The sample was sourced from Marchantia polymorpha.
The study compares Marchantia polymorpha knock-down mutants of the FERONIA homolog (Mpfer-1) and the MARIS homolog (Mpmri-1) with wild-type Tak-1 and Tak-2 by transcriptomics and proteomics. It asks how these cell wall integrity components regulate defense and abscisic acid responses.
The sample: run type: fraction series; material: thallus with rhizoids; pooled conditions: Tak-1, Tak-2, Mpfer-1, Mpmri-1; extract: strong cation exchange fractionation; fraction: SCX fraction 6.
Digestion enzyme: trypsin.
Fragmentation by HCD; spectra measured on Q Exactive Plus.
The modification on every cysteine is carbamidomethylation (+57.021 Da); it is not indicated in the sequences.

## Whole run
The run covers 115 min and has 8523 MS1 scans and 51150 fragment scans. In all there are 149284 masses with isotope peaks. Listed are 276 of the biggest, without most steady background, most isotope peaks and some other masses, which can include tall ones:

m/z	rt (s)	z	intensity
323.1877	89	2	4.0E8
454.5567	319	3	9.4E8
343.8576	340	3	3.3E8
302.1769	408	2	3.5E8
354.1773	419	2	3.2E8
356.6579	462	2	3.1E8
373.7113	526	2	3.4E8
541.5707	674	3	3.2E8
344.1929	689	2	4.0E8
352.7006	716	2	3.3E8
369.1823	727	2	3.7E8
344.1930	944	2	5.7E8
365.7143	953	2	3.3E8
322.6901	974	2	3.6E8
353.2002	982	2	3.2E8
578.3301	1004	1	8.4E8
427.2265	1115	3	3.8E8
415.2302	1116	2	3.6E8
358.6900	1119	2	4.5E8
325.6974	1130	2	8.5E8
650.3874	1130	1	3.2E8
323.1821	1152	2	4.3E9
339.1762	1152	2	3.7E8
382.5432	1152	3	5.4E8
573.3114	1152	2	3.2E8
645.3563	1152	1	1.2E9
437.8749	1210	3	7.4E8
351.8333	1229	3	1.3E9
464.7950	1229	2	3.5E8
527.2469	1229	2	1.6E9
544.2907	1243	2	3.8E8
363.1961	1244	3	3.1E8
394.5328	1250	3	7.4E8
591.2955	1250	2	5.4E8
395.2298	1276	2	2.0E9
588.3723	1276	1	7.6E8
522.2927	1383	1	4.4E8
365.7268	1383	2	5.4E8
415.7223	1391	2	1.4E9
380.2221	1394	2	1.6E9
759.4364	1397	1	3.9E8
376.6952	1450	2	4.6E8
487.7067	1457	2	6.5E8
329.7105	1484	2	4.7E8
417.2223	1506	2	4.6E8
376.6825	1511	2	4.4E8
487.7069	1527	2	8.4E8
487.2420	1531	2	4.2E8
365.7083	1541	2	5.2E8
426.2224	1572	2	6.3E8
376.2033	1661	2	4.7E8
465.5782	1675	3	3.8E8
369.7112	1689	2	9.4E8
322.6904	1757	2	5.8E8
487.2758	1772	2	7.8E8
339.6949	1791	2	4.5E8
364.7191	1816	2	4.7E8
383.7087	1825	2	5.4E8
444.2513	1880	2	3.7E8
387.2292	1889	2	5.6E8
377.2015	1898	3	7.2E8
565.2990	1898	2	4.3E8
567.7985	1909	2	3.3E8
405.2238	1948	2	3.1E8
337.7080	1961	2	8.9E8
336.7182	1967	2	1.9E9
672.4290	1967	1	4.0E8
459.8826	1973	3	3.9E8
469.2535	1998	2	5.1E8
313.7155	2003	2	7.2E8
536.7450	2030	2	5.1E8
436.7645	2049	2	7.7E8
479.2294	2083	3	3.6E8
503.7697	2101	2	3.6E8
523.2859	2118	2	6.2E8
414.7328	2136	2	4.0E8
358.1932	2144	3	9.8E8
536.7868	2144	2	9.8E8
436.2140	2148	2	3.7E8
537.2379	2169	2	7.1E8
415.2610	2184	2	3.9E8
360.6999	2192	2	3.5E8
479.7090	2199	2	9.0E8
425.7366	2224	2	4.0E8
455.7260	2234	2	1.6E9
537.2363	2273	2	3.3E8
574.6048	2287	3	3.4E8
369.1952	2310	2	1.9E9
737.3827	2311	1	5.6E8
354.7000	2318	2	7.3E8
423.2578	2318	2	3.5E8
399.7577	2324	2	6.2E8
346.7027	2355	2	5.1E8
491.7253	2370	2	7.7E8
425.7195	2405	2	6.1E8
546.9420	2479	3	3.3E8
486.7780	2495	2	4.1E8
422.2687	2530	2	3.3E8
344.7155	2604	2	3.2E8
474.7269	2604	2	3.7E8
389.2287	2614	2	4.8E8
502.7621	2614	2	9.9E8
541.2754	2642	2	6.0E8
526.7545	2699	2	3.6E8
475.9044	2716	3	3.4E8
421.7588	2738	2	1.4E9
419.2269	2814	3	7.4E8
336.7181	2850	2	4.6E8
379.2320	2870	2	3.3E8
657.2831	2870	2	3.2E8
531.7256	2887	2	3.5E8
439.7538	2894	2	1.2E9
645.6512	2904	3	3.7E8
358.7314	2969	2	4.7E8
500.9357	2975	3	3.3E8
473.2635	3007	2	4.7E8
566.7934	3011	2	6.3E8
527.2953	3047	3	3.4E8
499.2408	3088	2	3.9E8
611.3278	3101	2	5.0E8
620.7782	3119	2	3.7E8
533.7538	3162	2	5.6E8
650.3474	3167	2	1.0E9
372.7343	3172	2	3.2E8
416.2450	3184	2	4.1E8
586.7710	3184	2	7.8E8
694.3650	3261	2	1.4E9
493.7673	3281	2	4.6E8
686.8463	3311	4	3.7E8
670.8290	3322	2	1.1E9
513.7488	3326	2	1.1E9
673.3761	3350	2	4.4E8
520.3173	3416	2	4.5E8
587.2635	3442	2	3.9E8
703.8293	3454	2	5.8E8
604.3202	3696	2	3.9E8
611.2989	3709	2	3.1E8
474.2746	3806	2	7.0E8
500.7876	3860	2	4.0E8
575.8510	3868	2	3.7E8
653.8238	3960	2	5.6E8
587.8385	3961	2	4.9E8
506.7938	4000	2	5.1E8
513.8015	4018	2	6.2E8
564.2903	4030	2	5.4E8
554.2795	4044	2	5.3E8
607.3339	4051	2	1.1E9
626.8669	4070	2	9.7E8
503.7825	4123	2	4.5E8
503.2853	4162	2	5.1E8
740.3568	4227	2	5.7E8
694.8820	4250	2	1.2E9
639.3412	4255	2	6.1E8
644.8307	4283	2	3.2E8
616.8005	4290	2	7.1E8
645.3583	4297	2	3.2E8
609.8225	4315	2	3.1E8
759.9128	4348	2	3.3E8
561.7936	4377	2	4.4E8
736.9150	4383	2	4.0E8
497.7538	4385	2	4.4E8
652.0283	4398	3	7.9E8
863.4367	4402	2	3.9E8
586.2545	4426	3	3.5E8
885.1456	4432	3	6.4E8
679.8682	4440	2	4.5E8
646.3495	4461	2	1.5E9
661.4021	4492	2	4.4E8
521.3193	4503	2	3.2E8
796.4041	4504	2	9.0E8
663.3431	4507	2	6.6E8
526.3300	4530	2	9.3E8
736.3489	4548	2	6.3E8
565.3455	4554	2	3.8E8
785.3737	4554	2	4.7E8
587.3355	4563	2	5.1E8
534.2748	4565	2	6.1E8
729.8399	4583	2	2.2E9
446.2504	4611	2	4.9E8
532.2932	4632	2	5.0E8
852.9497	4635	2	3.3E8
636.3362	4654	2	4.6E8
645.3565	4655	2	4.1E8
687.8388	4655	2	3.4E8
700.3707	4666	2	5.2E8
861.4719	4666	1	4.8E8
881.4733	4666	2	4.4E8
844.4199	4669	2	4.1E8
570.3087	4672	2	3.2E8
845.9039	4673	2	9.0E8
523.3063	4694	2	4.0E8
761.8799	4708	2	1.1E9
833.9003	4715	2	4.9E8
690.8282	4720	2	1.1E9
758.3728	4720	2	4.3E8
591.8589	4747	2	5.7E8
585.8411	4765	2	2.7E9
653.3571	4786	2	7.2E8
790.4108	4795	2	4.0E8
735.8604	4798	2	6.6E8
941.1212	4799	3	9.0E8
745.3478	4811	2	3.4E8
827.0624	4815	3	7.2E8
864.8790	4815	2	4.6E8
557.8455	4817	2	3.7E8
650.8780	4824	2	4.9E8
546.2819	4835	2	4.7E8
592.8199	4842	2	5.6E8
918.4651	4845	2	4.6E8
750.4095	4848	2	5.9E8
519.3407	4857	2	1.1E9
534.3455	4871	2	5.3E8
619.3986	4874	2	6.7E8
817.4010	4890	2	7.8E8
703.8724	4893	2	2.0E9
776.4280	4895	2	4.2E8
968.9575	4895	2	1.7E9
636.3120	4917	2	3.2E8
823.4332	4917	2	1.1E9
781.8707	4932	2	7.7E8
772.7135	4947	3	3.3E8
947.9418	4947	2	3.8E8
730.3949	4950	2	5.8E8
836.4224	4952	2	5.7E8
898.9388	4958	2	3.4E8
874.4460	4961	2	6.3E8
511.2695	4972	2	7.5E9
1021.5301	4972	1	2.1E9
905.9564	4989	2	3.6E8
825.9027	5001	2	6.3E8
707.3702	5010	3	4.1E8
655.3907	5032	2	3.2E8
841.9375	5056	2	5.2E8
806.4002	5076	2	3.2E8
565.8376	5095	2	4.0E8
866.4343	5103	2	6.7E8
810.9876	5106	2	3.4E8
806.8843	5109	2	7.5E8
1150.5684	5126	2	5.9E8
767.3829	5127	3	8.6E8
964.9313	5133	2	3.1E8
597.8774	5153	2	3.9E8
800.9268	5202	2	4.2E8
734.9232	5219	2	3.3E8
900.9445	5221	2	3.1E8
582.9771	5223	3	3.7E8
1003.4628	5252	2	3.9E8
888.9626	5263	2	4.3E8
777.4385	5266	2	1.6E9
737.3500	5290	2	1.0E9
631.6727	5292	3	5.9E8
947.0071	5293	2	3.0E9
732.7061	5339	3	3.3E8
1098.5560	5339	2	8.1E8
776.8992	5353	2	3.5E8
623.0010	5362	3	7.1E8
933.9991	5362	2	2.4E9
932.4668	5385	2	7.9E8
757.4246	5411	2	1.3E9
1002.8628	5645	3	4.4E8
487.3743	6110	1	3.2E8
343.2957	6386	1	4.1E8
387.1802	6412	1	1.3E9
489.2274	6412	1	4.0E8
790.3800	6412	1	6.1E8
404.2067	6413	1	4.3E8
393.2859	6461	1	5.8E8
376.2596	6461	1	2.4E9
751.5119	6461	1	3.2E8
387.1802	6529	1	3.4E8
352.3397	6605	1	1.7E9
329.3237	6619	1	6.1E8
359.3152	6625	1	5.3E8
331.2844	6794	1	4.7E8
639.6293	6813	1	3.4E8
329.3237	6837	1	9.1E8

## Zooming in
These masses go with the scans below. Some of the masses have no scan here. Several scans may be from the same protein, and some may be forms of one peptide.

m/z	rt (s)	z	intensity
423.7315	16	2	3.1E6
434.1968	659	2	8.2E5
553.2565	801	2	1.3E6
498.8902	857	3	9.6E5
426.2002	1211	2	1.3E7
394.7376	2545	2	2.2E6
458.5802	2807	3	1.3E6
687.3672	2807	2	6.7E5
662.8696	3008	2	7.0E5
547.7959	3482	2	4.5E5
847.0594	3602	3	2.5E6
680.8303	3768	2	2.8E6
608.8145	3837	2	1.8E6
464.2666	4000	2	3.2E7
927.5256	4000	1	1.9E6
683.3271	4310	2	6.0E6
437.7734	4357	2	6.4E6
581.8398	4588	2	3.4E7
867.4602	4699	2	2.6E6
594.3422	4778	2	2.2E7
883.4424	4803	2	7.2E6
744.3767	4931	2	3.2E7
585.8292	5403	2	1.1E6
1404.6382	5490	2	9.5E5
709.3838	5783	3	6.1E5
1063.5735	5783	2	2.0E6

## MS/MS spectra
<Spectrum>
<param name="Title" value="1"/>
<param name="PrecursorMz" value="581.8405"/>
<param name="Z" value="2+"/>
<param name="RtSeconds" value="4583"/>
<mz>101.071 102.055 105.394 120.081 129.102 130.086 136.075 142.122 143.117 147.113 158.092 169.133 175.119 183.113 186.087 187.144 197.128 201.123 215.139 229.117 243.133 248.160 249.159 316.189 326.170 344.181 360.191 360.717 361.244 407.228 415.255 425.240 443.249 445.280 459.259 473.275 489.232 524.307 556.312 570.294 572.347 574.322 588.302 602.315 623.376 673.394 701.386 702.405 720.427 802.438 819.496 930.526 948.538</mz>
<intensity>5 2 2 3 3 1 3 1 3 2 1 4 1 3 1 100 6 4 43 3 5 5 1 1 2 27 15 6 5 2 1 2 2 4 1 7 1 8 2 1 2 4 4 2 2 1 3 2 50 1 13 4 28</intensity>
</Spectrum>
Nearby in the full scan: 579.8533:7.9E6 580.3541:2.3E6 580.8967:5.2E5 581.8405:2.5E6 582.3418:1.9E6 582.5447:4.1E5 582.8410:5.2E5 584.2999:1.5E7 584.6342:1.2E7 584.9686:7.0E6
Fragment assignments:
mz,ion
102.055,imm(E)
129.102,y1-H2O
130.086,y1-NH3
136.075,imm(Y)
147.113,y1
187.144,a2
197.128,b2-H2O
201.123,internal EV-CO
215.139,b2
229.117,internal EV
243.133,internal LE
248.160,y2
316.189,a3
326.170,b3-H2O
344.181,b3
360.191,internal PVY
360.717,y6²⁺
361.244,y3
415.255,a4
425.240,b4-H2O
443.249,b4
459.259,internal VPVY
473.275,internal PVYI
524.307,y4
574.322,internal PVYIT
623.376,y5
720.427,y6
802.438,b7
819.496,y7
930.526,y8-H2O
948.538,y8
First choice: TLEVPVYITK
Probability correct: 99%
Alternative assignments: none close
Source protein: Coatomer subunit alpha (AXG93_3671s1210, A0A176WJ72)

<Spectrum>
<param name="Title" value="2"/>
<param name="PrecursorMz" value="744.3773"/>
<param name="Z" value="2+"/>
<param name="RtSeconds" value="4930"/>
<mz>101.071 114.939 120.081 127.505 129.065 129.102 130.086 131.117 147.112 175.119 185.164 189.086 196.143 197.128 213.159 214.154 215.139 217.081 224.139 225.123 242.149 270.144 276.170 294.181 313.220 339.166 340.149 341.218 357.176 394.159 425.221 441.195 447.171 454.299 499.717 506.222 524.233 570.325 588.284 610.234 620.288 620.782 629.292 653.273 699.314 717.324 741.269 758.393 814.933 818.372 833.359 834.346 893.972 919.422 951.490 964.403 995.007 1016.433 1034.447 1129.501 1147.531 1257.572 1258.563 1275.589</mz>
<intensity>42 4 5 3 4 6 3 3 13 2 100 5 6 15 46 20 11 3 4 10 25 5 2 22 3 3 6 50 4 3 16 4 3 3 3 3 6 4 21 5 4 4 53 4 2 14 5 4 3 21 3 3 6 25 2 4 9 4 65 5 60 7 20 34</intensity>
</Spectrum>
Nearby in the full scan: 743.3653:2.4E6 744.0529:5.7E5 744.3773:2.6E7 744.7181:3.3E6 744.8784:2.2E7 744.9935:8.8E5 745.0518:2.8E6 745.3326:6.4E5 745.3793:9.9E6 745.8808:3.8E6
Fragment assignments:
mz,ion
101.071,imm(Q)
120.081,imm(F)
129.102,y1-H2O
130.086,y1-NH3
147.112,y1
185.164,a2
189.086,internal DT-CO
213.159,b2
214.154,internal IQ-CO
217.081,internal DT
242.149,internal IQ
276.170,y2-H2O
294.181,y2
313.220,a3
341.218,b3
357.176,internal QID
394.159,internal TEY
425.221,y3
447.171,internal DTTE
454.299,b4
588.284,y4
629.292,y10-H2O²⁺
699.314,y5-H2O
717.324,y5
818.372,y6
919.422,y7
1016.433,y8-H2O
1034.447,y8
1147.531,y9
1257.572,y10-H2O
1258.563,y10-NH3
1275.589,y10
First choice: VIQIDTTEYMFK
Probability correct: 99%
Alternative assignments: none close
Source protein: Coatomer subunit alpha (AXG93_3671s1210, A0A176WJ72)

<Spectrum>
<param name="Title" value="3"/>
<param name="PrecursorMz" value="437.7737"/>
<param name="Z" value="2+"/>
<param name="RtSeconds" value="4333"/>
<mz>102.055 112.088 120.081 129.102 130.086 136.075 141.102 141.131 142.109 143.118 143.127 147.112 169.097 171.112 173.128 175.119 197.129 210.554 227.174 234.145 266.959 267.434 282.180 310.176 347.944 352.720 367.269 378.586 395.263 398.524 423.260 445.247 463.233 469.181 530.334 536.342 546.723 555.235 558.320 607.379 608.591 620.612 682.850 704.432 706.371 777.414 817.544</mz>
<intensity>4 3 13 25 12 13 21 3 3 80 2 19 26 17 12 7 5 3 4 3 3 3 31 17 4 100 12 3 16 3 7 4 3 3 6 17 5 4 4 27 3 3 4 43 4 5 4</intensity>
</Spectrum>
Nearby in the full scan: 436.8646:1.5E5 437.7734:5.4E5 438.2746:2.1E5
Fragment assignments:
mz,ion
129.102,y1-H2O
130.086,y1-NH3
136.075,imm(Y)
141.102,internal PA-CO
143.118,a2
147.112,y1
169.097,internal PA
171.112,b2
227.174,internal LI
282.180,internal LPA
310.176,y2
352.720,y6²⁺
395.263,internal LPAL
423.260,y3
536.342,y4
607.379,y5
704.432,y6
First choice: GLPALIYK
Probability correct: 99%
Alternative assignments: none close
Source protein: Coatomer subunit alpha (AXG93_3671s1210, A0A176WJ72)

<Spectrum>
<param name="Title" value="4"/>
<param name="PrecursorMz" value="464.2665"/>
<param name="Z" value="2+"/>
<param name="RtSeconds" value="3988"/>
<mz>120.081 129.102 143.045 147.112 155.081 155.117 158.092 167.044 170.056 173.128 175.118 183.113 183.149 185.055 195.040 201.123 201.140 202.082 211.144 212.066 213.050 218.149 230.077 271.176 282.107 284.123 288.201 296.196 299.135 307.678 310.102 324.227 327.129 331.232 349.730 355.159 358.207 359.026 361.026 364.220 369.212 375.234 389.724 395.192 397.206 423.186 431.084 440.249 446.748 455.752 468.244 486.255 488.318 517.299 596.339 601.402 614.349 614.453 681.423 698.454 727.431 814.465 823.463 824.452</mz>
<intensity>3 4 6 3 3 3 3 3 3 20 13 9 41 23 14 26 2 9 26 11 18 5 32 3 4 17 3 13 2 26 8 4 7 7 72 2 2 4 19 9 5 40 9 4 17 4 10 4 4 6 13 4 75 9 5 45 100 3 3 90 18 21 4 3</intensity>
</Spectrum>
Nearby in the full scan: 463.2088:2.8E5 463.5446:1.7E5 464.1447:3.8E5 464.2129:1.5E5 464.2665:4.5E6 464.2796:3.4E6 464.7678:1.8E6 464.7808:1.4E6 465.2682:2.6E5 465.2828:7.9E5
Fragment assignments:
mz,ion
158.092,y1-NH3
173.128,internal IS-CO
175.118,y1
183.113,internal IS-H2O
183.149,internal PL-CO
201.123,internal IS
202.082,a2
211.144,internal PL
212.066,b2-H2O
213.050,b2-NH3
230.077,b2
271.176,y2-NH3
288.201,y2
299.135,a3
310.102,b3-NH3
324.227,internal PLI
327.129,b3
349.730,y6²⁺
358.207,y3-NH3
375.234,y3
423.186,b4-NH3
455.752,p-NH3²⁺
488.318,y4
601.402,y5
681.423,y6-NH3
698.454,y6
First choice: DNPLISIR
Probability correct: 99%
Alternative assignments: none close
Source protein: Coatomer subunit alpha (AXG93_3671s1210, A0A176WJ72)

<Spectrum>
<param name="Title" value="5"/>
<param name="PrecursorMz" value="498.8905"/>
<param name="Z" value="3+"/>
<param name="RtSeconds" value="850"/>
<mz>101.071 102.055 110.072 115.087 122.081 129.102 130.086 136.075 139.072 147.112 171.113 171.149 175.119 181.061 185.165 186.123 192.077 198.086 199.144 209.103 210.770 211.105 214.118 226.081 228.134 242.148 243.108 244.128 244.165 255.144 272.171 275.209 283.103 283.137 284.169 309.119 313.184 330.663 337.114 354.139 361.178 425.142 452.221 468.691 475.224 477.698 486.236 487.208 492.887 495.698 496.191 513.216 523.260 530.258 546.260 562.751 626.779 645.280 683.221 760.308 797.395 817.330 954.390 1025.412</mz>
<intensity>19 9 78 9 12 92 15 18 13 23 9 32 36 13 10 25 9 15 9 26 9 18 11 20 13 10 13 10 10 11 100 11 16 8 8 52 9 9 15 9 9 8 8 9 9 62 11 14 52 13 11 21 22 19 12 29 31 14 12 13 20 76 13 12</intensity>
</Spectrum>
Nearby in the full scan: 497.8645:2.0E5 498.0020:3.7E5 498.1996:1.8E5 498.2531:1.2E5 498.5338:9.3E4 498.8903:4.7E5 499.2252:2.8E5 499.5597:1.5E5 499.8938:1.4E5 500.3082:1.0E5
Fragment assignments:
mz,ion
101.071,a1
102.055,imm(E)
110.072,imm(H)
171.113,internal AV
175.119,y1
209.103,internal AH
226.081,b2-NH3
228.134,internal GAV
242.148,internal AVA
243.108,b2
255.144,y2-NH3
272.171,y2
283.103,b3-NH3
330.663,b7-H2O²⁺
354.139,b4-NH3
425.142,internal HGDD
452.221,b5-H2O
468.691,y8-H2O²⁺
477.698,y8²⁺
492.887,p-H2O³⁺
513.216,y9²⁺
523.260,b6-H2O
530.258,y4
562.751,y10²⁺
626.779,y12²⁺
645.280,y5
760.308,y6
817.330,y7
954.390,y8
First choice: QNGAVAHGDDEEPR
Probability correct: 99%
Alternative assignments: none close
Source protein: Coatomer subunit alpha (AXG93_3671s1210, A0A176WJ72)

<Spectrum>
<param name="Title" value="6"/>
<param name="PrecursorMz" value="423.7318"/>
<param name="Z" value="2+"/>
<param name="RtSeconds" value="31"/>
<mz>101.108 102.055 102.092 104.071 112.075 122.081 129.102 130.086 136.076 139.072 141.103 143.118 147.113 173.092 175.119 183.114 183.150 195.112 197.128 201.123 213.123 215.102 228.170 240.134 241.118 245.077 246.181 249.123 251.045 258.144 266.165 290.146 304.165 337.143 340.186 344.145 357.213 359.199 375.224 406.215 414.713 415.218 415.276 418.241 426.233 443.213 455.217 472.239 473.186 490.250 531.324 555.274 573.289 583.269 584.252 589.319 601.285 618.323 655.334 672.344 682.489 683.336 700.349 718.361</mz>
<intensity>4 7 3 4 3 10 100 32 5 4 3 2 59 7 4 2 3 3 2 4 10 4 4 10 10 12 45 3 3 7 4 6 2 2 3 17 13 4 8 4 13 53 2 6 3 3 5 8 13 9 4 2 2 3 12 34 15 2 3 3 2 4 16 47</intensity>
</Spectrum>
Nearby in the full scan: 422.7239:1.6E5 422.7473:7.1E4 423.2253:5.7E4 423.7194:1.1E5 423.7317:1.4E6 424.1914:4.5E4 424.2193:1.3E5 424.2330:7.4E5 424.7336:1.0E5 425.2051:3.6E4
Fragment assignments:
mz,ion
101.108,a1
102.055,imm(E)
129.102,y1-H2O
130.086,y1-NH3
147.113,y1
215.102,internal VD
228.170,y2-H2O
240.134,b2-H2O
241.118,b2-NH3
245.077,internal DE
246.181,y2
258.144,b2
340.186,b3-NH3
344.145,internal EVD
357.213,b3
375.224,y3
415.218,p-NH3²⁺
443.213,internal VDEV
455.217,b4-NH3
472.239,b4
473.186,internal EVDE
490.250,y4
573.289,a5
583.269,b5-H2O
584.252,b5-NH3
589.319,y5
601.285,b5
700.349,b6
718.361,y6
First choice: KEVDEVK
Probability correct: 99%
Alternative assignments: none close
Source protein: Coatomer subunit alpha (AXG93_3671s1210, A0A176WJ72)

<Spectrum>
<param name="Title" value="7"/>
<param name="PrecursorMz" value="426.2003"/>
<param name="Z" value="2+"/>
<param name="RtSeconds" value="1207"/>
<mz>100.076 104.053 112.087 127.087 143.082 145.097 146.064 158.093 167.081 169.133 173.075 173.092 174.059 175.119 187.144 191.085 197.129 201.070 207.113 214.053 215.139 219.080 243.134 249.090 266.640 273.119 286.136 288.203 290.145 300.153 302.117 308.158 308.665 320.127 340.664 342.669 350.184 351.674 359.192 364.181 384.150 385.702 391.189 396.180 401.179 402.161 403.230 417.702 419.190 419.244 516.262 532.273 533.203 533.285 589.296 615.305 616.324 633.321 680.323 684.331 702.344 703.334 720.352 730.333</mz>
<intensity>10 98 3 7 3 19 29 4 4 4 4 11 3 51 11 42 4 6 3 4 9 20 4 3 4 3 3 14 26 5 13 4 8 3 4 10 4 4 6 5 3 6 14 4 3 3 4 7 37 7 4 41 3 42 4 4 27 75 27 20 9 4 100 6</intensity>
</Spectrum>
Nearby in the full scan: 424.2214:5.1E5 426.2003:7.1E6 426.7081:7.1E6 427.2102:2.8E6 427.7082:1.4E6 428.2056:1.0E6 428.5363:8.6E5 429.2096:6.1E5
Fragment assignments:
mz,ion
104.053,imm(M)
112.087,imm(R-NH3)
158.093,y1-NH3
175.119,y1
187.144,internal TL-CO
191.085,a2
197.129,internal TL-H2O
201.070,b2-H2O
215.139,internal TL
219.080,b2
243.134,internal LE
266.640,y4²⁺
273.119,y2-NH3
290.145,y2
302.117,b3-H2O
308.158,y5-H2O²⁺
320.127,b3
351.674,y6-H2O²⁺
401.179,y3-H2O
402.161,y3-NH3
419.190,y3
532.273,y4
615.305,y5-H2O
633.321,y5
702.344,y6-H2O
720.352,y6
First choice: MSTLEDR
Probability correct: 99%
Alternative assignments: none close
Source protein: Coatomer subunit alpha (AXG93_3671s1210, A0A176WJ72)

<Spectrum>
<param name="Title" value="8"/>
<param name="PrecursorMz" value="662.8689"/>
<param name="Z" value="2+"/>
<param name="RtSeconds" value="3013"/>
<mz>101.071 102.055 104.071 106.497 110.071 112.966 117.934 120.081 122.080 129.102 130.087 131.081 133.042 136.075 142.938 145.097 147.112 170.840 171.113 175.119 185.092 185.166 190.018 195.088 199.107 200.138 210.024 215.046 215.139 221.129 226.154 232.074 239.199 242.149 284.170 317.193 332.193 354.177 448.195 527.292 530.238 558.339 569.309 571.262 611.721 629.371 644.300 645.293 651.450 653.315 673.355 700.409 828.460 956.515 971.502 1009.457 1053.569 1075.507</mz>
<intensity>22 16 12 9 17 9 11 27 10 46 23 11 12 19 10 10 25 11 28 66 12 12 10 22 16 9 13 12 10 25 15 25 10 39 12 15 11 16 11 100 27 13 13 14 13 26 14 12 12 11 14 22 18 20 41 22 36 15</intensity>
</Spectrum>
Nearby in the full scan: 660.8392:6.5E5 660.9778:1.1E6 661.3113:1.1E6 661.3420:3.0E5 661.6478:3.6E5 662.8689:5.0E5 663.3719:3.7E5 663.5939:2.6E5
Fragment assignments:
mz,ion
101.071,imm(Q)
171.113,b2
175.119,y1
242.149,internal GAI
354.177,internal PGAQ
527.292,y12²⁺
558.339,y6
569.309,y13-NH3²⁺
629.371,y7
700.409,y8
828.460,y9
1053.569,y12
First choice: IGTPGAQAAAAGAIR
Probability correct: 99%
Alternative assignments: none close
Source protein: DUF7032 domain-containing protein (AXG93_441s1100, A0A176W2T5)

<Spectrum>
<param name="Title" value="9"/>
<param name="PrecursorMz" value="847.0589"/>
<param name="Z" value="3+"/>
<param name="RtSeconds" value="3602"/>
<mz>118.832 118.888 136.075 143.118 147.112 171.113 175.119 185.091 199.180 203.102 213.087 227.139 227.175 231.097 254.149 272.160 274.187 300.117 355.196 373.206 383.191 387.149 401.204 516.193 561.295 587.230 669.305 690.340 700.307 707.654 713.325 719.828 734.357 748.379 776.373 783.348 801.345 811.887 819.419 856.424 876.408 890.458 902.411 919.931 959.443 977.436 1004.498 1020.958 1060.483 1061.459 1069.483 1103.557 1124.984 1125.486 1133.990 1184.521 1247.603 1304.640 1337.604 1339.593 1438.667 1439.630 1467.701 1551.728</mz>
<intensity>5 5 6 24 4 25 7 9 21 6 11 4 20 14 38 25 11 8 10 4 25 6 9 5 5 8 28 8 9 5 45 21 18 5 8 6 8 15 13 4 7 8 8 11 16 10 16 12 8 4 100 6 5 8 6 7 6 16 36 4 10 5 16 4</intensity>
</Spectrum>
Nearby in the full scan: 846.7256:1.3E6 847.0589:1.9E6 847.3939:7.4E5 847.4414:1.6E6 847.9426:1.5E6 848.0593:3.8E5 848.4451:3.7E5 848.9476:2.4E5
Fragment assignments:
mz,ion
143.118,a2
171.113,b2
175.119,y1
185.091,internal PS
203.102,internal TE-CO
213.087,internal PD
231.097,internal TE
254.149,b3-H2O
272.160,b3
274.187,y2
300.117,internal PSD
373.206,a4
383.191,b4-H2O
387.149,internal PSDS
401.204,b4
516.193,internal PSDSE
561.295,y5
587.230,internal PSDSEA
669.305,y13²⁺
690.340,y6
700.307,b7
719.828,y14²⁺
776.373,y15²⁺
811.887,y16²⁺
876.408,y17²⁺
902.411,y8
919.931,y18²⁺
959.443,y9
977.436,y19²⁺
1020.958,y20²⁺
1060.483,y21-H2O²⁺
1069.483,y21²⁺
1124.984,y22-H2O²⁺
1125.486,y22-NH3²⁺
1133.990,y22²⁺
1184.521,y23²⁺
1337.604,y13
1438.667,y14
1551.728,y15
First choice: GLTEPSDSEALTPSGHGPDEASEVR at M+1
Probability correct: 99%
Alternative assignments: none close
Source protein: Ubiquitin-like modifier-activating enzyme ATG7 (MARPO_0015s0071, A0A2R6XGP5)

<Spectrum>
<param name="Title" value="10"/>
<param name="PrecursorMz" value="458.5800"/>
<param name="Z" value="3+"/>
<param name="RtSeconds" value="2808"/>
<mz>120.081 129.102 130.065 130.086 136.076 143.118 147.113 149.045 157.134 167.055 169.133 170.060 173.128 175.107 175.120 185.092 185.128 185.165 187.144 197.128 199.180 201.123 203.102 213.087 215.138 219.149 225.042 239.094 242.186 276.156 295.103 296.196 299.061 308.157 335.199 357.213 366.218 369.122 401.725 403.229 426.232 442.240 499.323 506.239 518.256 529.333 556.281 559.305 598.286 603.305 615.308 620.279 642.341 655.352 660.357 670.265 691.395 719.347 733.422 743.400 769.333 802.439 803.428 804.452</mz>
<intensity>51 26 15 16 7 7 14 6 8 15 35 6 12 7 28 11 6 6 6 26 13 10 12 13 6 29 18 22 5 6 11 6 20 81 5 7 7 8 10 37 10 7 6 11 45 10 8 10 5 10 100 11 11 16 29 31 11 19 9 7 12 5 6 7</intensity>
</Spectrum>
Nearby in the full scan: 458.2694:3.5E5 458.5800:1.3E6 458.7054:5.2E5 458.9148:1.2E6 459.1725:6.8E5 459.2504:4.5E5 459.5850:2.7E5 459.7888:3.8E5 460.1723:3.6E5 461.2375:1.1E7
Fragment assignments:
mz,ion
175.107,a2
175.120,y1
185.092,b2-H2O
203.102,b2
308.157,y5²⁺
357.213,internal LKD
403.229,y3
518.256,y4
559.305,b5
598.286,y5-NH3
615.308,y5
642.341,b6-H2O
660.357,b6
First choice: TTLKDTVPDVER
Probability correct: 99%
Alternative assignments: none close
Source protein: Vacuolar protein sorting-associated protein 28 homolog (AXG93_4804s1130, A0A176VM22)

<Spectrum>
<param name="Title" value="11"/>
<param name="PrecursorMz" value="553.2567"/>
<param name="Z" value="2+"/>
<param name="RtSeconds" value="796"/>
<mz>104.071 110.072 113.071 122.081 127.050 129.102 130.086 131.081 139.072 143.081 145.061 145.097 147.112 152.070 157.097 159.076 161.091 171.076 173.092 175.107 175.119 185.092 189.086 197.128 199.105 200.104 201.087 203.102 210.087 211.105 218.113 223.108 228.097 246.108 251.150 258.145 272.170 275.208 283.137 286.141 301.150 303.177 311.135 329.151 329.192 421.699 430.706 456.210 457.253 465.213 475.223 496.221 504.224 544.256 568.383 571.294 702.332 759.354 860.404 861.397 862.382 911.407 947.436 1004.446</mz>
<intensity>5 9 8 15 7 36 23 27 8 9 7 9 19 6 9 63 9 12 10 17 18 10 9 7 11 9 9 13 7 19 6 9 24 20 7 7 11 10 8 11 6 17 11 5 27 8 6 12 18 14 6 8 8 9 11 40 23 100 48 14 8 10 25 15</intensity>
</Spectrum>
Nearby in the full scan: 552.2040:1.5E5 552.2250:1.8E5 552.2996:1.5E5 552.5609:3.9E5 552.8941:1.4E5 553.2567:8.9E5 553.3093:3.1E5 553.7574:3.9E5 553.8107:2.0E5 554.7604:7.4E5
Fragment assignments:
mz,ion
127.050,internal GS-H2O
131.081,a2
145.061,internal GS
159.076,b2
161.091,internal ST-CO
171.076,internal ST-H2O
175.119,y1
189.086,internal ST
218.113,a3
228.097,b3-H2O
246.108,b3
272.170,y2
283.137,internal QGP
329.192,y3
421.699,y8-H2O²⁺
430.706,y8²⁺
457.253,y4
465.213,y9-H2O²⁺
544.256,p-H2O²⁺
571.294,y5
702.332,y6
759.354,y7
860.404,y8
947.436,y9
1004.446,y10
First choice: TGSTGMNQGPR
Probability correct: 99%
Alternative assignments: none close
Source protein: Coatomer subunit alpha (AXG93_3671s1210, A0A176WJ72)

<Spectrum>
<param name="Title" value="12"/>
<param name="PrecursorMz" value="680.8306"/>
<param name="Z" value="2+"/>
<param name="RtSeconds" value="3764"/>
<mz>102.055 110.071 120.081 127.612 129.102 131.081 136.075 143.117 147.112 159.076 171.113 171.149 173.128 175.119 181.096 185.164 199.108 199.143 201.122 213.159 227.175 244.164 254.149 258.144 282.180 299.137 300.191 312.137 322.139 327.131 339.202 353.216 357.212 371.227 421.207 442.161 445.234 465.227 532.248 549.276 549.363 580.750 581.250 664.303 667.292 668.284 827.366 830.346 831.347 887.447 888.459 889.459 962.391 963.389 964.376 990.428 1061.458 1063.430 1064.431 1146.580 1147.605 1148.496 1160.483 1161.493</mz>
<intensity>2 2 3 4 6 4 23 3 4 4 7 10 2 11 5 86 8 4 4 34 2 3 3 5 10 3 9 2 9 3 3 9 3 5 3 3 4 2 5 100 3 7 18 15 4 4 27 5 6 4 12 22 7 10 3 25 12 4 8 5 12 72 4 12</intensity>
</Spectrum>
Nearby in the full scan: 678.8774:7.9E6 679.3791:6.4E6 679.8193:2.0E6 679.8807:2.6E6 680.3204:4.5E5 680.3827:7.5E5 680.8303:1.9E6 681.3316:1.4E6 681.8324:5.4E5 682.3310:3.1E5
Fragment assignments:
mz,ion
131.081,internal SA-CO
136.075,imm(Y)
159.076,internal SA
173.128,internal IS-CO
175.119,y1
185.164,a2
201.122,internal IS
213.159,b2
282.180,b3-H2O
299.137,internal YY-CO
300.191,b3
322.139,internal SAY
327.131,internal YY
353.216,b4-H2O
371.227,b4
442.161,internal YYD
532.248,y4-NH3
549.276,y4
664.303,y5
827.366,y6
990.428,y7
1061.458,y8
1148.496,y9
First choice: VISAYYDPYNR
Probability correct: 99%
Alternative assignments: none close
Source protein: Ubiquitin-like modifier-activating enzyme ATG7 (MARPO_0015s0071, A0A2R6XGP5)

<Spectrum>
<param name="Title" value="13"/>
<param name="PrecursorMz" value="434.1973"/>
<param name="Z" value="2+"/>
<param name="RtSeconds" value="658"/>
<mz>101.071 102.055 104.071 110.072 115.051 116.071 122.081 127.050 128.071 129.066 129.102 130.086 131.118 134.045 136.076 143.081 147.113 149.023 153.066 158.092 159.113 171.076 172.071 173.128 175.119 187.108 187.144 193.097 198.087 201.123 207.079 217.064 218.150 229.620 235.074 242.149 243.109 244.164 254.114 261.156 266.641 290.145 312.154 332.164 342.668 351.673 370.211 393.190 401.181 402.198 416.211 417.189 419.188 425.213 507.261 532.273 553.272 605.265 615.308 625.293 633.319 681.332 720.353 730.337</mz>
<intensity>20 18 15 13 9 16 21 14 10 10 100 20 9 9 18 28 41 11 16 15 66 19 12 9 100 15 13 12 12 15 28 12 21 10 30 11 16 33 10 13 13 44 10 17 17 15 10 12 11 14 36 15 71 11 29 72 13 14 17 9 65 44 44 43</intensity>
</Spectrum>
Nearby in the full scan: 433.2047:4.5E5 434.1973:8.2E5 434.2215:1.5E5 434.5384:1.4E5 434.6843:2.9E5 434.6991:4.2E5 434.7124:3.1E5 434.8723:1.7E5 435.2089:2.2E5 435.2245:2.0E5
Compared with scan 7, the neutral mass is about 15.99 Da heavier. The peaks in common include that scan's y1, y2, y3, y4, y4²⁺, y5 and y6. Moved by the same mass: scan 7's b2 to 235.074.
Fragment assignments:
mz,ion
102.055,imm(E)
158.092,y1-NH3
171.076,b2-CH4SO
175.119,y1
207.079,a2
217.064,b2-H2O
235.074,b2
266.641,y4²⁺
290.145,y2
351.673,y6-H2O²⁺
401.181,y3-H2O
402.198,p-CH4SO²⁺
419.188,y3
532.273,y4
615.308,y5-H2O
633.319,y5
720.353,y6
First choice: M[Oxidation]STLEDR
Probability correct: 99%
Alternative assignments: none close
Source protein: Coatomer subunit alpha (AXG93_3671s1210, A0A176WJ72)

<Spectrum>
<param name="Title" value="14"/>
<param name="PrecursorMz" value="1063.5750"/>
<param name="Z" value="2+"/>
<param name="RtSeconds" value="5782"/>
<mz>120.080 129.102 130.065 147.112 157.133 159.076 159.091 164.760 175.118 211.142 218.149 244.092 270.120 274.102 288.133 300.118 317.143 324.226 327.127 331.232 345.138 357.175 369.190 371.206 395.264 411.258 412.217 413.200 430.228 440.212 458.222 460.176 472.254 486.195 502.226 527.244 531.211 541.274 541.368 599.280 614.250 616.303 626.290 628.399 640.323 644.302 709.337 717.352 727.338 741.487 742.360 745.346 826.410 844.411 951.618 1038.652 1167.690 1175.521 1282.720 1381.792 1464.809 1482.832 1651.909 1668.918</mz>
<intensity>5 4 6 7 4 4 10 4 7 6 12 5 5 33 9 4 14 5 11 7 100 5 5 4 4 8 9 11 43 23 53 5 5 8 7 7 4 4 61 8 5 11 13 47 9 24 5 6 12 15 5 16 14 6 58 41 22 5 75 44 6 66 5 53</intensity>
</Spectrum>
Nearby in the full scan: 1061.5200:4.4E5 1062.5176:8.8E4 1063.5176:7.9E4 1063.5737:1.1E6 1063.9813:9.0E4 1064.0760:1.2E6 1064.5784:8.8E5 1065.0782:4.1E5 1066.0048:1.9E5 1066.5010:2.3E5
Fragment assignments:
mz,ion
129.102,y1-H2O
147.112,y1
159.076,b2
159.091,imm(W)
211.142,internal PI
218.149,y2
244.092,internal GDA
270.120,internal WT-H2O
274.102,b3
288.133,internal WT
317.143,a4
324.226,internal PIL
327.127,b4-H2O
331.232,y3
345.138,b4
357.175,internal GDAI
371.206,internal AIW
395.264,internal PLLA
411.258,internal SPIL
430.228,a5
440.212,b5-H2O
458.222,b5
472.254,internal AIWT
502.226,internal WTVD
541.368,y5
616.303,a6
626.290,b6-H2O
628.399,y6
644.302,b6
717.352,a7
727.338,b7-H2O
741.487,y7
745.346,b7
826.410,b8-H2O
844.411,b8
951.618,y9
1038.652,y10
1167.690,y11
1175.521,b11
1282.720,y12
1381.792,y13
1482.832,y14
1668.918,y15
First choice: TGDAIWTVDESPILSPLLAK
Probability correct: 99%
Alternative assignments: none close
Source protein: Metal-nicotianamine transporter YSL6 (Mp_4g10660, A0AAF6B8J4)

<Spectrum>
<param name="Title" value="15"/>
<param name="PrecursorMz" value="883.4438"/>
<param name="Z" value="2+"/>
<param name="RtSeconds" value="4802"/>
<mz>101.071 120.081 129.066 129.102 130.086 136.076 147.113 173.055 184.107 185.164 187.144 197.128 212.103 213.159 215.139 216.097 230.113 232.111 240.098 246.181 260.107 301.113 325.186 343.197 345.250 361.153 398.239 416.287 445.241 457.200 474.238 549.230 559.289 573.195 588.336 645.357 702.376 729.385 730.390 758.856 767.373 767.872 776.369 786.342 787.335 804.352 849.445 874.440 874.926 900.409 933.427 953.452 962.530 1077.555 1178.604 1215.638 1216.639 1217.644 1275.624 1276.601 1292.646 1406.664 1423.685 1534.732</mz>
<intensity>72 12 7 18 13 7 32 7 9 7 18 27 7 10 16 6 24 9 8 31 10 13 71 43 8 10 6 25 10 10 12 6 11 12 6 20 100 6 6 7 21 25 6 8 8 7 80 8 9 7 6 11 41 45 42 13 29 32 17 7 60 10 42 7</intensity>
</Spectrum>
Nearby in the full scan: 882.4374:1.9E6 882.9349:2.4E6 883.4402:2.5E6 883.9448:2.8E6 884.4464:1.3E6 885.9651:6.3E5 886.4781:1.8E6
Fragment assignments:
mz,ion
101.071,imm(Q)
120.081,imm(F)
129.102,y1-H2O
130.086,y1-NH3
147.113,y1
173.055,internal GD
187.144,a2
197.128,b2-H2O
212.103,internal TQ-H2O
215.139,b2
216.097,internal NT
230.113,internal TQ
232.111,internal QM-CO
246.181,y2
260.107,internal QM
301.113,internal GGDA
325.186,b3-H2O
343.197,b3
345.250,y3
361.153,internal TQM
416.287,y4
474.238,b4
588.336,y6
645.357,y7
702.376,y8
767.373,y15-H2O²⁺
767.872,y15-H2O²⁺+i
776.369,y15²⁺
786.342,b7-H2O
787.335,b7-NH3
804.352,b7
849.445,y9
874.440,p-H2O²⁺
874.926,p-NH3²⁺
900.409,b8-NH3
962.530,y10
1077.555,y11
1178.604,y12
1275.624,y13-NH3
1292.646,y13
1406.664,y14-NH3
1423.685,y14
First choice: LTQMNTDLFGGGDAVVK
Probability correct: 99%
Alternative assignments: none close
Source protein: Coatomer subunit alpha (AXG93_3671s1210, A0A176WJ72)

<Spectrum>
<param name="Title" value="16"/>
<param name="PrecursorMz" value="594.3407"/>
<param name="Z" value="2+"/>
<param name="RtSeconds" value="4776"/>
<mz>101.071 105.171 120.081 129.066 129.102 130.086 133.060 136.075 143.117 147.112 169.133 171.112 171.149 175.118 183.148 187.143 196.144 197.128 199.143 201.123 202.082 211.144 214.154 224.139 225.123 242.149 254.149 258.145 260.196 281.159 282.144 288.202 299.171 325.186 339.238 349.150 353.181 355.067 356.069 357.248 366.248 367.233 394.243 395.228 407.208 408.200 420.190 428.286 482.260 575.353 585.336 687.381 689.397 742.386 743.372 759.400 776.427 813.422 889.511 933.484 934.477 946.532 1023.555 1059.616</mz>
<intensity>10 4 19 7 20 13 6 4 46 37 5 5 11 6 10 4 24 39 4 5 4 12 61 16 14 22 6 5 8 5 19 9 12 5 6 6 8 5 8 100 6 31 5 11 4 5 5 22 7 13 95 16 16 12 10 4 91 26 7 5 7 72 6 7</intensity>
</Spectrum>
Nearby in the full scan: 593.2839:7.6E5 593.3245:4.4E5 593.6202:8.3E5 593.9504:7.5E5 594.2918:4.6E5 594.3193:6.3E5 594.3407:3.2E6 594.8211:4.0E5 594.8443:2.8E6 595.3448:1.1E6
Fragment assignments:
mz,ion
101.071,a1
120.081,imm(F)
129.102,y1-H2O
130.086,y1-NH3
143.117,internal LG-CO
147.112,y1
171.112,internal LG
183.148,internal PL-CO
201.123,internal IS
202.082,internal SN
211.144,internal PL
214.154,a2
224.139,b2-H2O
225.123,b2-NH3
242.149,b2
258.145,internal GIS
260.196,y2
281.159,b3-H2O
282.144,b3-NH3
299.171,b3
339.238,y3-H2O
349.150,internal SNF
357.248,y3
394.243,b4-H2O
395.228,b4-NH3
420.190,internal SNFA
428.286,y4
482.260,b5-NH3
575.353,y5
585.336,p-H2O²⁺
689.397,y6
742.386,b7-H2O
743.372,b7-NH3
759.400,y7-NH3
776.427,y7
813.422,b8-H2O
889.511,y8
946.532,y9
1023.555,b10-H2O
1059.616,y10
First choice: QLGISNFAPLK
Probability correct: 99%
Alternative assignments: none close
Source protein: Coatomer subunit alpha (AXG93_3671s1210, A0A176WJ72)

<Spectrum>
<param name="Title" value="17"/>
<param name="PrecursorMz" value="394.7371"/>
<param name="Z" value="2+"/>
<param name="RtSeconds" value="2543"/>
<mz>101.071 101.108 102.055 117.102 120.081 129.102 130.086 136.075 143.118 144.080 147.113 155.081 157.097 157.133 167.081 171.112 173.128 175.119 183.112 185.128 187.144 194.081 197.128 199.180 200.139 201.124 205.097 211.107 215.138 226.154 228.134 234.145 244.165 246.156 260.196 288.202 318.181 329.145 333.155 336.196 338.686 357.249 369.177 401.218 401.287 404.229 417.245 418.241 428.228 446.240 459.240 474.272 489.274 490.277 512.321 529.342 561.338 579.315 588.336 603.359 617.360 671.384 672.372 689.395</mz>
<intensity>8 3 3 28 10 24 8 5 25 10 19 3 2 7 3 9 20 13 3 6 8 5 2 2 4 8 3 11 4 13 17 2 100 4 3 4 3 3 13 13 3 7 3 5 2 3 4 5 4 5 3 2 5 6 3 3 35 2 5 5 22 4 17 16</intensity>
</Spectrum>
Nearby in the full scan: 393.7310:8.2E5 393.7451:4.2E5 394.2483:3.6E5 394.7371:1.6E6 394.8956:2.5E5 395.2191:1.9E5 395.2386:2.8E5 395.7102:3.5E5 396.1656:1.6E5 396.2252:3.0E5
Fragment assignments:
mz,ion
101.071,imm(Q)
101.108,imm(K)
120.081,imm(F)
129.102,y1-H2O
130.086,y1-NH3
147.113,y1
200.139,a2
205.097,internal GF
211.107,b2-NH3
226.154,y2-H2O
228.134,b2
244.165,y2
318.181,internal GFI
333.155,internal QGF
357.249,y3
446.240,internal QGFI
561.338,y5
672.372,y6-NH3
689.395,y6
First choice: VQGFIPK
Probability correct: 99%
Alternative assignments: none close
Source protein: Ubiquitin-like modifier-activating enzyme ATG7 (MARPO_0015s0071, A0A2R6XGP5)

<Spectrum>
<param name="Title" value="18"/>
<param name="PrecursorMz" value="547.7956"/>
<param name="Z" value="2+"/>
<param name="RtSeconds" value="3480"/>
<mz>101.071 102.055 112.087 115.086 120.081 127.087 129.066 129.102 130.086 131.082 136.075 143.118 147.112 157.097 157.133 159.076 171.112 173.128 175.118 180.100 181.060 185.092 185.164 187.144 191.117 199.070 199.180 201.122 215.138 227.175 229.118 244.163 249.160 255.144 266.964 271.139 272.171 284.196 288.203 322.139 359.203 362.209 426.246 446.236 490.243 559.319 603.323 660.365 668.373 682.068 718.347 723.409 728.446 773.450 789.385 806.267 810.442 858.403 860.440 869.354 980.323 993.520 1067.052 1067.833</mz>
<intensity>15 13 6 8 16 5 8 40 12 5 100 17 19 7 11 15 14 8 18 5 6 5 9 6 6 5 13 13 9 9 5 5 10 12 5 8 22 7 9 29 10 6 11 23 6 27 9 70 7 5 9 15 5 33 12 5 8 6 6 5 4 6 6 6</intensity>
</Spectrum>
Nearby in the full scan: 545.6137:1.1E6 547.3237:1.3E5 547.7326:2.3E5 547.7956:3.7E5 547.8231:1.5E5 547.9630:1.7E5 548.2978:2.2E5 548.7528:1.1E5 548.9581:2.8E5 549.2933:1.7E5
Fragment assignments:
mz,ion
112.087,imm(R-NH3)
131.082,a2
136.075,imm(Y)
157.097,internal SP-CO
159.076,b2
173.128,internal LS-CO
175.118,y1
185.092,internal SP
187.144,internal LT-CO
201.122,internal LS
215.138,internal LT
255.144,y2-NH3
272.171,y2
322.139,b3
359.203,y3
446.236,y4
559.319,y5
660.365,y6
773.450,y7
First choice: TGYLTLSSPR
Probability correct: 99%
Alternative assignments: none close
Source protein: Metal-nicotianamine transporter YSL6 (Mp_4g10660, A0AAF6B8J4)

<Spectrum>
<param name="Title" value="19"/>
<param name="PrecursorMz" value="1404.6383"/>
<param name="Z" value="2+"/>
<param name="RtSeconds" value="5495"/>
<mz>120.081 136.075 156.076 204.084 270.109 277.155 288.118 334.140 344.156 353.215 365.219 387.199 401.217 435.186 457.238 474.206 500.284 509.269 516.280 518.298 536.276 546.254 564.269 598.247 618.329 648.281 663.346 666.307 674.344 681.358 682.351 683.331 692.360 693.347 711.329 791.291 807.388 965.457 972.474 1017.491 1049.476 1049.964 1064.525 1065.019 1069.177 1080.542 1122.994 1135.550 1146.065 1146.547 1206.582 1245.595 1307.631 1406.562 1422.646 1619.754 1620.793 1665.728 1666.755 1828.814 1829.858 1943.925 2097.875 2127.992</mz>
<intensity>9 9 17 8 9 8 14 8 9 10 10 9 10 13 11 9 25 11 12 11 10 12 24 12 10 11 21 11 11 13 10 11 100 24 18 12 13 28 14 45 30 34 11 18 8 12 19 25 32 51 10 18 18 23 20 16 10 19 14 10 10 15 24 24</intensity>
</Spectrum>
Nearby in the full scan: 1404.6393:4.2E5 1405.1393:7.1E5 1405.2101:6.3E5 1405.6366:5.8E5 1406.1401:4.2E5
Fragment assignments: none
First choice: no confident match

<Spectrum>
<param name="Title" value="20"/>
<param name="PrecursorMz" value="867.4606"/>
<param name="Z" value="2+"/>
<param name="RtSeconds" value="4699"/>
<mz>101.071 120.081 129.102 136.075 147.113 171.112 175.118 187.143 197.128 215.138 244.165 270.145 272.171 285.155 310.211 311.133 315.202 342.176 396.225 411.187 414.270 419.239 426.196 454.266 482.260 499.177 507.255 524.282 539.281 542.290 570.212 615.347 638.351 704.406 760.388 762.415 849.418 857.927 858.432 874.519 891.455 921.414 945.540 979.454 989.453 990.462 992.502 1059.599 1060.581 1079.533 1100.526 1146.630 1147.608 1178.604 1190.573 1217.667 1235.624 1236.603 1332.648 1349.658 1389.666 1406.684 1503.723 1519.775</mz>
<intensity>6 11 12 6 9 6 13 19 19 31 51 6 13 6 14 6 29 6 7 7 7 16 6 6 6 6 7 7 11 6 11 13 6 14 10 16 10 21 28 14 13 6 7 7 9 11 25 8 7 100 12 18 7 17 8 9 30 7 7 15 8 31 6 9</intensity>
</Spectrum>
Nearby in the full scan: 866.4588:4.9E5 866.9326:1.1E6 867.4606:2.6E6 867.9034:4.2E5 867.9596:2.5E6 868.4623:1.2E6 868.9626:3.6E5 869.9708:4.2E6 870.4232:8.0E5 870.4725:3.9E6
Fragment assignments:
mz,ion
120.081,imm(F)
129.102,y1-H2O
147.113,y1
171.112,internal LG
187.143,a2
197.128,b2-H2O
215.138,b2
244.165,y2
285.155,internal LGN
310.211,b3-H2O
315.202,y3
342.176,internal LGNG
414.270,y4
482.260,b5-NH3
539.281,b6-NH3
615.347,y6
638.351,b7-NH3
760.388,y15²⁺
762.415,y7
891.455,y8
992.502,y9
1079.533,y10
1178.604,y11
1235.624,y12
1332.648,y13-NH3
1349.658,y13
1389.666,y14-NH3
1406.684,y14
1519.775,y15
First choice: ITLGNGVSTEFSNVAPK
Probability correct: 99%
Alternative assignments: none close
Source protein: Expansin (AXG93_3242s1440, A0A176WIU0)

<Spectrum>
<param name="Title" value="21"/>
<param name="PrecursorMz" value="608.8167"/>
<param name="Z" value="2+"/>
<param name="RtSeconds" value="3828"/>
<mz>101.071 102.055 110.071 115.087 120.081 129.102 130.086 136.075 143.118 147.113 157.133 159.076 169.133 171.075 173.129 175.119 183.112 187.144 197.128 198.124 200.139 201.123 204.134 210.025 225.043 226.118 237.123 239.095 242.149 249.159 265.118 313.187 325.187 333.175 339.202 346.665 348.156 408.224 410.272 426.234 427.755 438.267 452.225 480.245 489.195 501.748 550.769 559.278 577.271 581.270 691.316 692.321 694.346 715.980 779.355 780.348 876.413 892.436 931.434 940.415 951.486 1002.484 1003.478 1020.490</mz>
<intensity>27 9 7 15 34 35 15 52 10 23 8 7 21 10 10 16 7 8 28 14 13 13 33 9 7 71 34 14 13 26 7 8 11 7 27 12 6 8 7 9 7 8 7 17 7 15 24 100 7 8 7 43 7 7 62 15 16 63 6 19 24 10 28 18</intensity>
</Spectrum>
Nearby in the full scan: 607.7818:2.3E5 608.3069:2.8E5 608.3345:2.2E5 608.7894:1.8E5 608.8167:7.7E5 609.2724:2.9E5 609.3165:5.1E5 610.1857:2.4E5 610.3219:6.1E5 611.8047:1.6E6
Fragment assignments:
mz,ion
101.071,imm(Q)
102.055,imm(E)
120.081,imm(F)
129.102,y1-H2O
130.086,y1-NH3
147.113,y1
169.133,a2
173.129,internal LS-CO
183.112,internal LS-H2O
197.128,b2
198.124,internal PQ-CO
201.123,internal LS
204.134,y2
226.118,internal PQ
242.149,internal QL
325.187,b3
333.175,y3
339.202,internal PQL
346.665,y6²⁺
410.272,a4
426.234,internal PQLS
438.267,b4
480.245,y4
489.195,internal PDFE
501.748,y9-H2O²⁺
550.769,y10-NH3²⁺
559.278,y10²⁺
692.321,y6
779.355,y7
892.436,y8
1002.484,y9-H2O
1003.478,y9-NH3
1020.490,y9
First choice: VPQLSPDFEGK
Probability correct: 99%
Alternative assignments: none close
Source protein: Vacuolar protein sorting-associated protein 28 homolog (AXG93_4804s1130, A0A176VM22)

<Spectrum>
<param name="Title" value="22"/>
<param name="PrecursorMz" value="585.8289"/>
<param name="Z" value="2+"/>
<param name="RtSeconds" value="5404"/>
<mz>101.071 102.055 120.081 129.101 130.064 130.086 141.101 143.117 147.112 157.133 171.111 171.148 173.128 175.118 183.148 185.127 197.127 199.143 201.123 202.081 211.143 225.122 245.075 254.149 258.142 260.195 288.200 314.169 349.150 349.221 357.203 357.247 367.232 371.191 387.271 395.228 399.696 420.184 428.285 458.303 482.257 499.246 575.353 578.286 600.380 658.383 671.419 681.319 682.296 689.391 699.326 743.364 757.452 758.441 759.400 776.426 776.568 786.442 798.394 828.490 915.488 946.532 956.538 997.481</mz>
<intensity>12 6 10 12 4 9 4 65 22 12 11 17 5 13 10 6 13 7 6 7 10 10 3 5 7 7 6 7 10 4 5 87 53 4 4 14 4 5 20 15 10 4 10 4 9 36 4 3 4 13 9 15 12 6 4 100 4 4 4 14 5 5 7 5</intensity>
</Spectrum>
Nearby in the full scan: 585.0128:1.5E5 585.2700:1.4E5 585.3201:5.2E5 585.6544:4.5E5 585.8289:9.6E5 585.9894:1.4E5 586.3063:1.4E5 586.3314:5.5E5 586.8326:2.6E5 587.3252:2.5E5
Relative to scan 16, this peptide measures about 17.02 Da lighter. Shared peaks include scan 16's y1, y2, y3, y4, y5, y6, y7 and y9. Shifted by that mass: scan 16's b2 to 225.122.
Fragment assignments:
mz,ion
101.071,imm(Q)
120.081,imm(F)
129.101,y1-H2O
130.086,y1-NH3
143.117,internal LG-CO
147.112,y1
171.111,internal LG
173.128,internal IS-CO
183.148,internal PL-CO
197.127,a2
201.123,internal IS
202.081,internal SN
211.143,internal PL
225.122,b2
254.149,a3
258.142,internal GIS
260.195,y2
349.150,internal SNF
357.247,y3
367.232,a4
395.228,b4
420.184,internal SNFA
428.285,y4
482.257,b5
575.353,y5
578.286,b6-H2O
689.391,y6
743.364,b7
759.400,y7-NH3
776.426,y7
946.532,y9
First choice: [Gln->pyro-Glu]-QLGISNFAPLK
Probability correct: 99%
Alternative assignments: none close
Source protein: Coatomer subunit alpha (AXG93_3671s1210, A0A176WJ72)
Probably co-isolated: VVGQDEAVQAVAEAVLR, charge 3, m/z 585.32; its peaks: y1 175.118, b2 199.143, y2 288.200, y3 387.271, y4 458.303, b5 499.246, y6 658.383, b7 699.326, y7 757.452, b8 798.394, y8 828.490

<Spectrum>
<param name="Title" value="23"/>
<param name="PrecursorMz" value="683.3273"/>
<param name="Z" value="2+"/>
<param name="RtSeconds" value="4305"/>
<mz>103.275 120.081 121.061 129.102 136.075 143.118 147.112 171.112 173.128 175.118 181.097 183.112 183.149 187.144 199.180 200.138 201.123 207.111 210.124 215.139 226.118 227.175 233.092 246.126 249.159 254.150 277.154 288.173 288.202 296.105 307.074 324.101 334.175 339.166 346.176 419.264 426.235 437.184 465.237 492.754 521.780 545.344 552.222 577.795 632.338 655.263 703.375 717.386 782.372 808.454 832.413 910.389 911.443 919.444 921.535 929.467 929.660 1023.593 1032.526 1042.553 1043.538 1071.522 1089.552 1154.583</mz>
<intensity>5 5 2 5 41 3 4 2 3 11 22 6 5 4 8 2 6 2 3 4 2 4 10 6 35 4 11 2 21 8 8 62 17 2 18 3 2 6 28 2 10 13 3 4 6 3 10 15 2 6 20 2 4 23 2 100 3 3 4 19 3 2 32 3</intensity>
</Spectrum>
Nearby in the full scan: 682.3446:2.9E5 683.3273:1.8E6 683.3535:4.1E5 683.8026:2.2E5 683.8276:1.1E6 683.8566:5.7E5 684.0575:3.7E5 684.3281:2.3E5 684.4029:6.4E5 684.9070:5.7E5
Fragment assignments:
mz,ion
136.075,imm(Y)
143.118,internal GI-CO
171.112,internal GI
175.118,y1
199.180,internal II-CO
227.175,internal II
288.202,y2
296.105,a2
324.101,b2
437.184,b3
465.237,y9²⁺
521.780,y10²⁺
545.344,y5
717.386,y7
832.413,y8
929.467,y9
1042.553,y10
First choice: YCLPN[Deamidated]GDSGIIR
Probability correct: 99%
Alternative assignments: none close
Source protein: Coatomer subunit alpha (AXG93_3671s1210, A0A176WJ72)

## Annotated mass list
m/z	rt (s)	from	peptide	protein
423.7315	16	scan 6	KEVDEVK	Coatomer subunit alpha (A0A176WJ72)
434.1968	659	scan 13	M[Oxidation]STLEDR	Coatomer subunit alpha (A0A176WJ72)
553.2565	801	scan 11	TGSTGMNQGPR	Coatomer subunit alpha (A0A176WJ72)
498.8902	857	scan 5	QNGAVAHGDDEEPR	Coatomer subunit alpha (A0A176WJ72)
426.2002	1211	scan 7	MSTLEDR	Coatomer subunit alpha (A0A176WJ72)
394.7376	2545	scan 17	VQGFIPK	Ubiquitin-like modifier-activating enzyme ATG7 (A0A2R6XGP5)
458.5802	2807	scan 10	TTLKDTVPDVER	Vacuolar protein sorting-associated protein 28 homolog (A0A176VM22)
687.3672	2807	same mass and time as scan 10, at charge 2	TTLKDTVPDVER	Vacuolar protein sorting-associated protein 28 homolog (A0A176VM22)
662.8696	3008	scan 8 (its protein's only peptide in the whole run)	IGTPGAQAAAAGAIR	DUF7032 domain-containing protein (A0A176W2T5) (rests on one peptide)
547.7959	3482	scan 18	TGYLTLSSPR	Metal-nicotianamine transporter YSL6 (A0AAF6B8J4)
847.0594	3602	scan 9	GLTEPSDSEALTPSGHGPDEASEVR at M+1	Ubiquitin-like modifier-activating enzyme ATG7 (A0A2R6XGP5)
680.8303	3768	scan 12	VISAYYDPYNR	Ubiquitin-like modifier-activating enzyme ATG7 (A0A2R6XGP5)
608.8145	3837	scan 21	VPQLSPDFEGK	Vacuolar protein sorting-associated protein 28 homolog (A0A176VM22)
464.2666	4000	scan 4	DNPLISIR	Coatomer subunit alpha (A0A176WJ72)
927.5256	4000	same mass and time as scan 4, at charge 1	DNPLISIR	Coatomer subunit alpha (A0A176WJ72)
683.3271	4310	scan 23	YCLPN[Deamidated]GDSGIIR	Coatomer subunit alpha (A0A176WJ72)
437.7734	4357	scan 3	GLPALIYK	Coatomer subunit alpha (A0A176WJ72)
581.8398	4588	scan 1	TLEVPVYITK	Coatomer subunit alpha (A0A176WJ72)
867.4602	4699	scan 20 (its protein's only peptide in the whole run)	ITLGNGVSTEFSNVAPK	Expansin (A0A176WIU0) (rests on one peptide)
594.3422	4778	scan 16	QLGISNFAPLK	Coatomer subunit alpha (A0A176WJ72)
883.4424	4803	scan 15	LTQMNTDLFGGGDAVVK	Coatomer subunit alpha (A0A176WJ72)
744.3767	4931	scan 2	VIQIDTTEYMFK	Coatomer subunit alpha (A0A176WJ72)
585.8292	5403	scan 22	[Gln->pyro-Glu]-QLGISNFAPLK	Coatomer subunit alpha (A0A176WJ72)
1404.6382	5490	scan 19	unknown	-
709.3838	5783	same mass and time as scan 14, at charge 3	TGDAIWTVDESPILSPLLAK	Metal-nicotianamine transporter YSL6 (A0AAF6B8J4)
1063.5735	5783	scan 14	TGDAIWTVDESPILSPLLAK	Metal-nicotianamine transporter YSL6 (A0AAF6B8J4)

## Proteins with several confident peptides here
- Scans 1, 2, 3, 4, 5, 6, 7, 11, 13, 15, 16, 22 and 23: 11 peptides of Coatomer subunit alpha (AXG93_3671s1210, A0A176WJ72). These scans cover residues 181-197, 350-357, 359-369, 554-575, 592-603, 855-868, 941-951, 992-1006 and 1042-1048 of its 1264 residues.
- Scans 9, 12 and 17: 3 peptides of Ubiquitin-like modifier-activating enzyme ATG7 (MARPO_0015s0071, A0A2R6XGP5). These scans cover residues 2-26, 257-267 and 322-328 of its 717 residues.
- Scans 10 and 21: 2 peptides of Vacuolar protein sorting-associated protein 28 homolog (AXG93_4804s1130, A0A176VM22). These scans cover residues 119-130 and 208-218 of its 265 residues.
- Scans 14 and 18: 2 peptides of Metal-nicotianamine transporter YSL6 (Mp_4g10660, A0AAF6B8J4). These scans cover residues 12-31 and 503-512 of its 693 residues.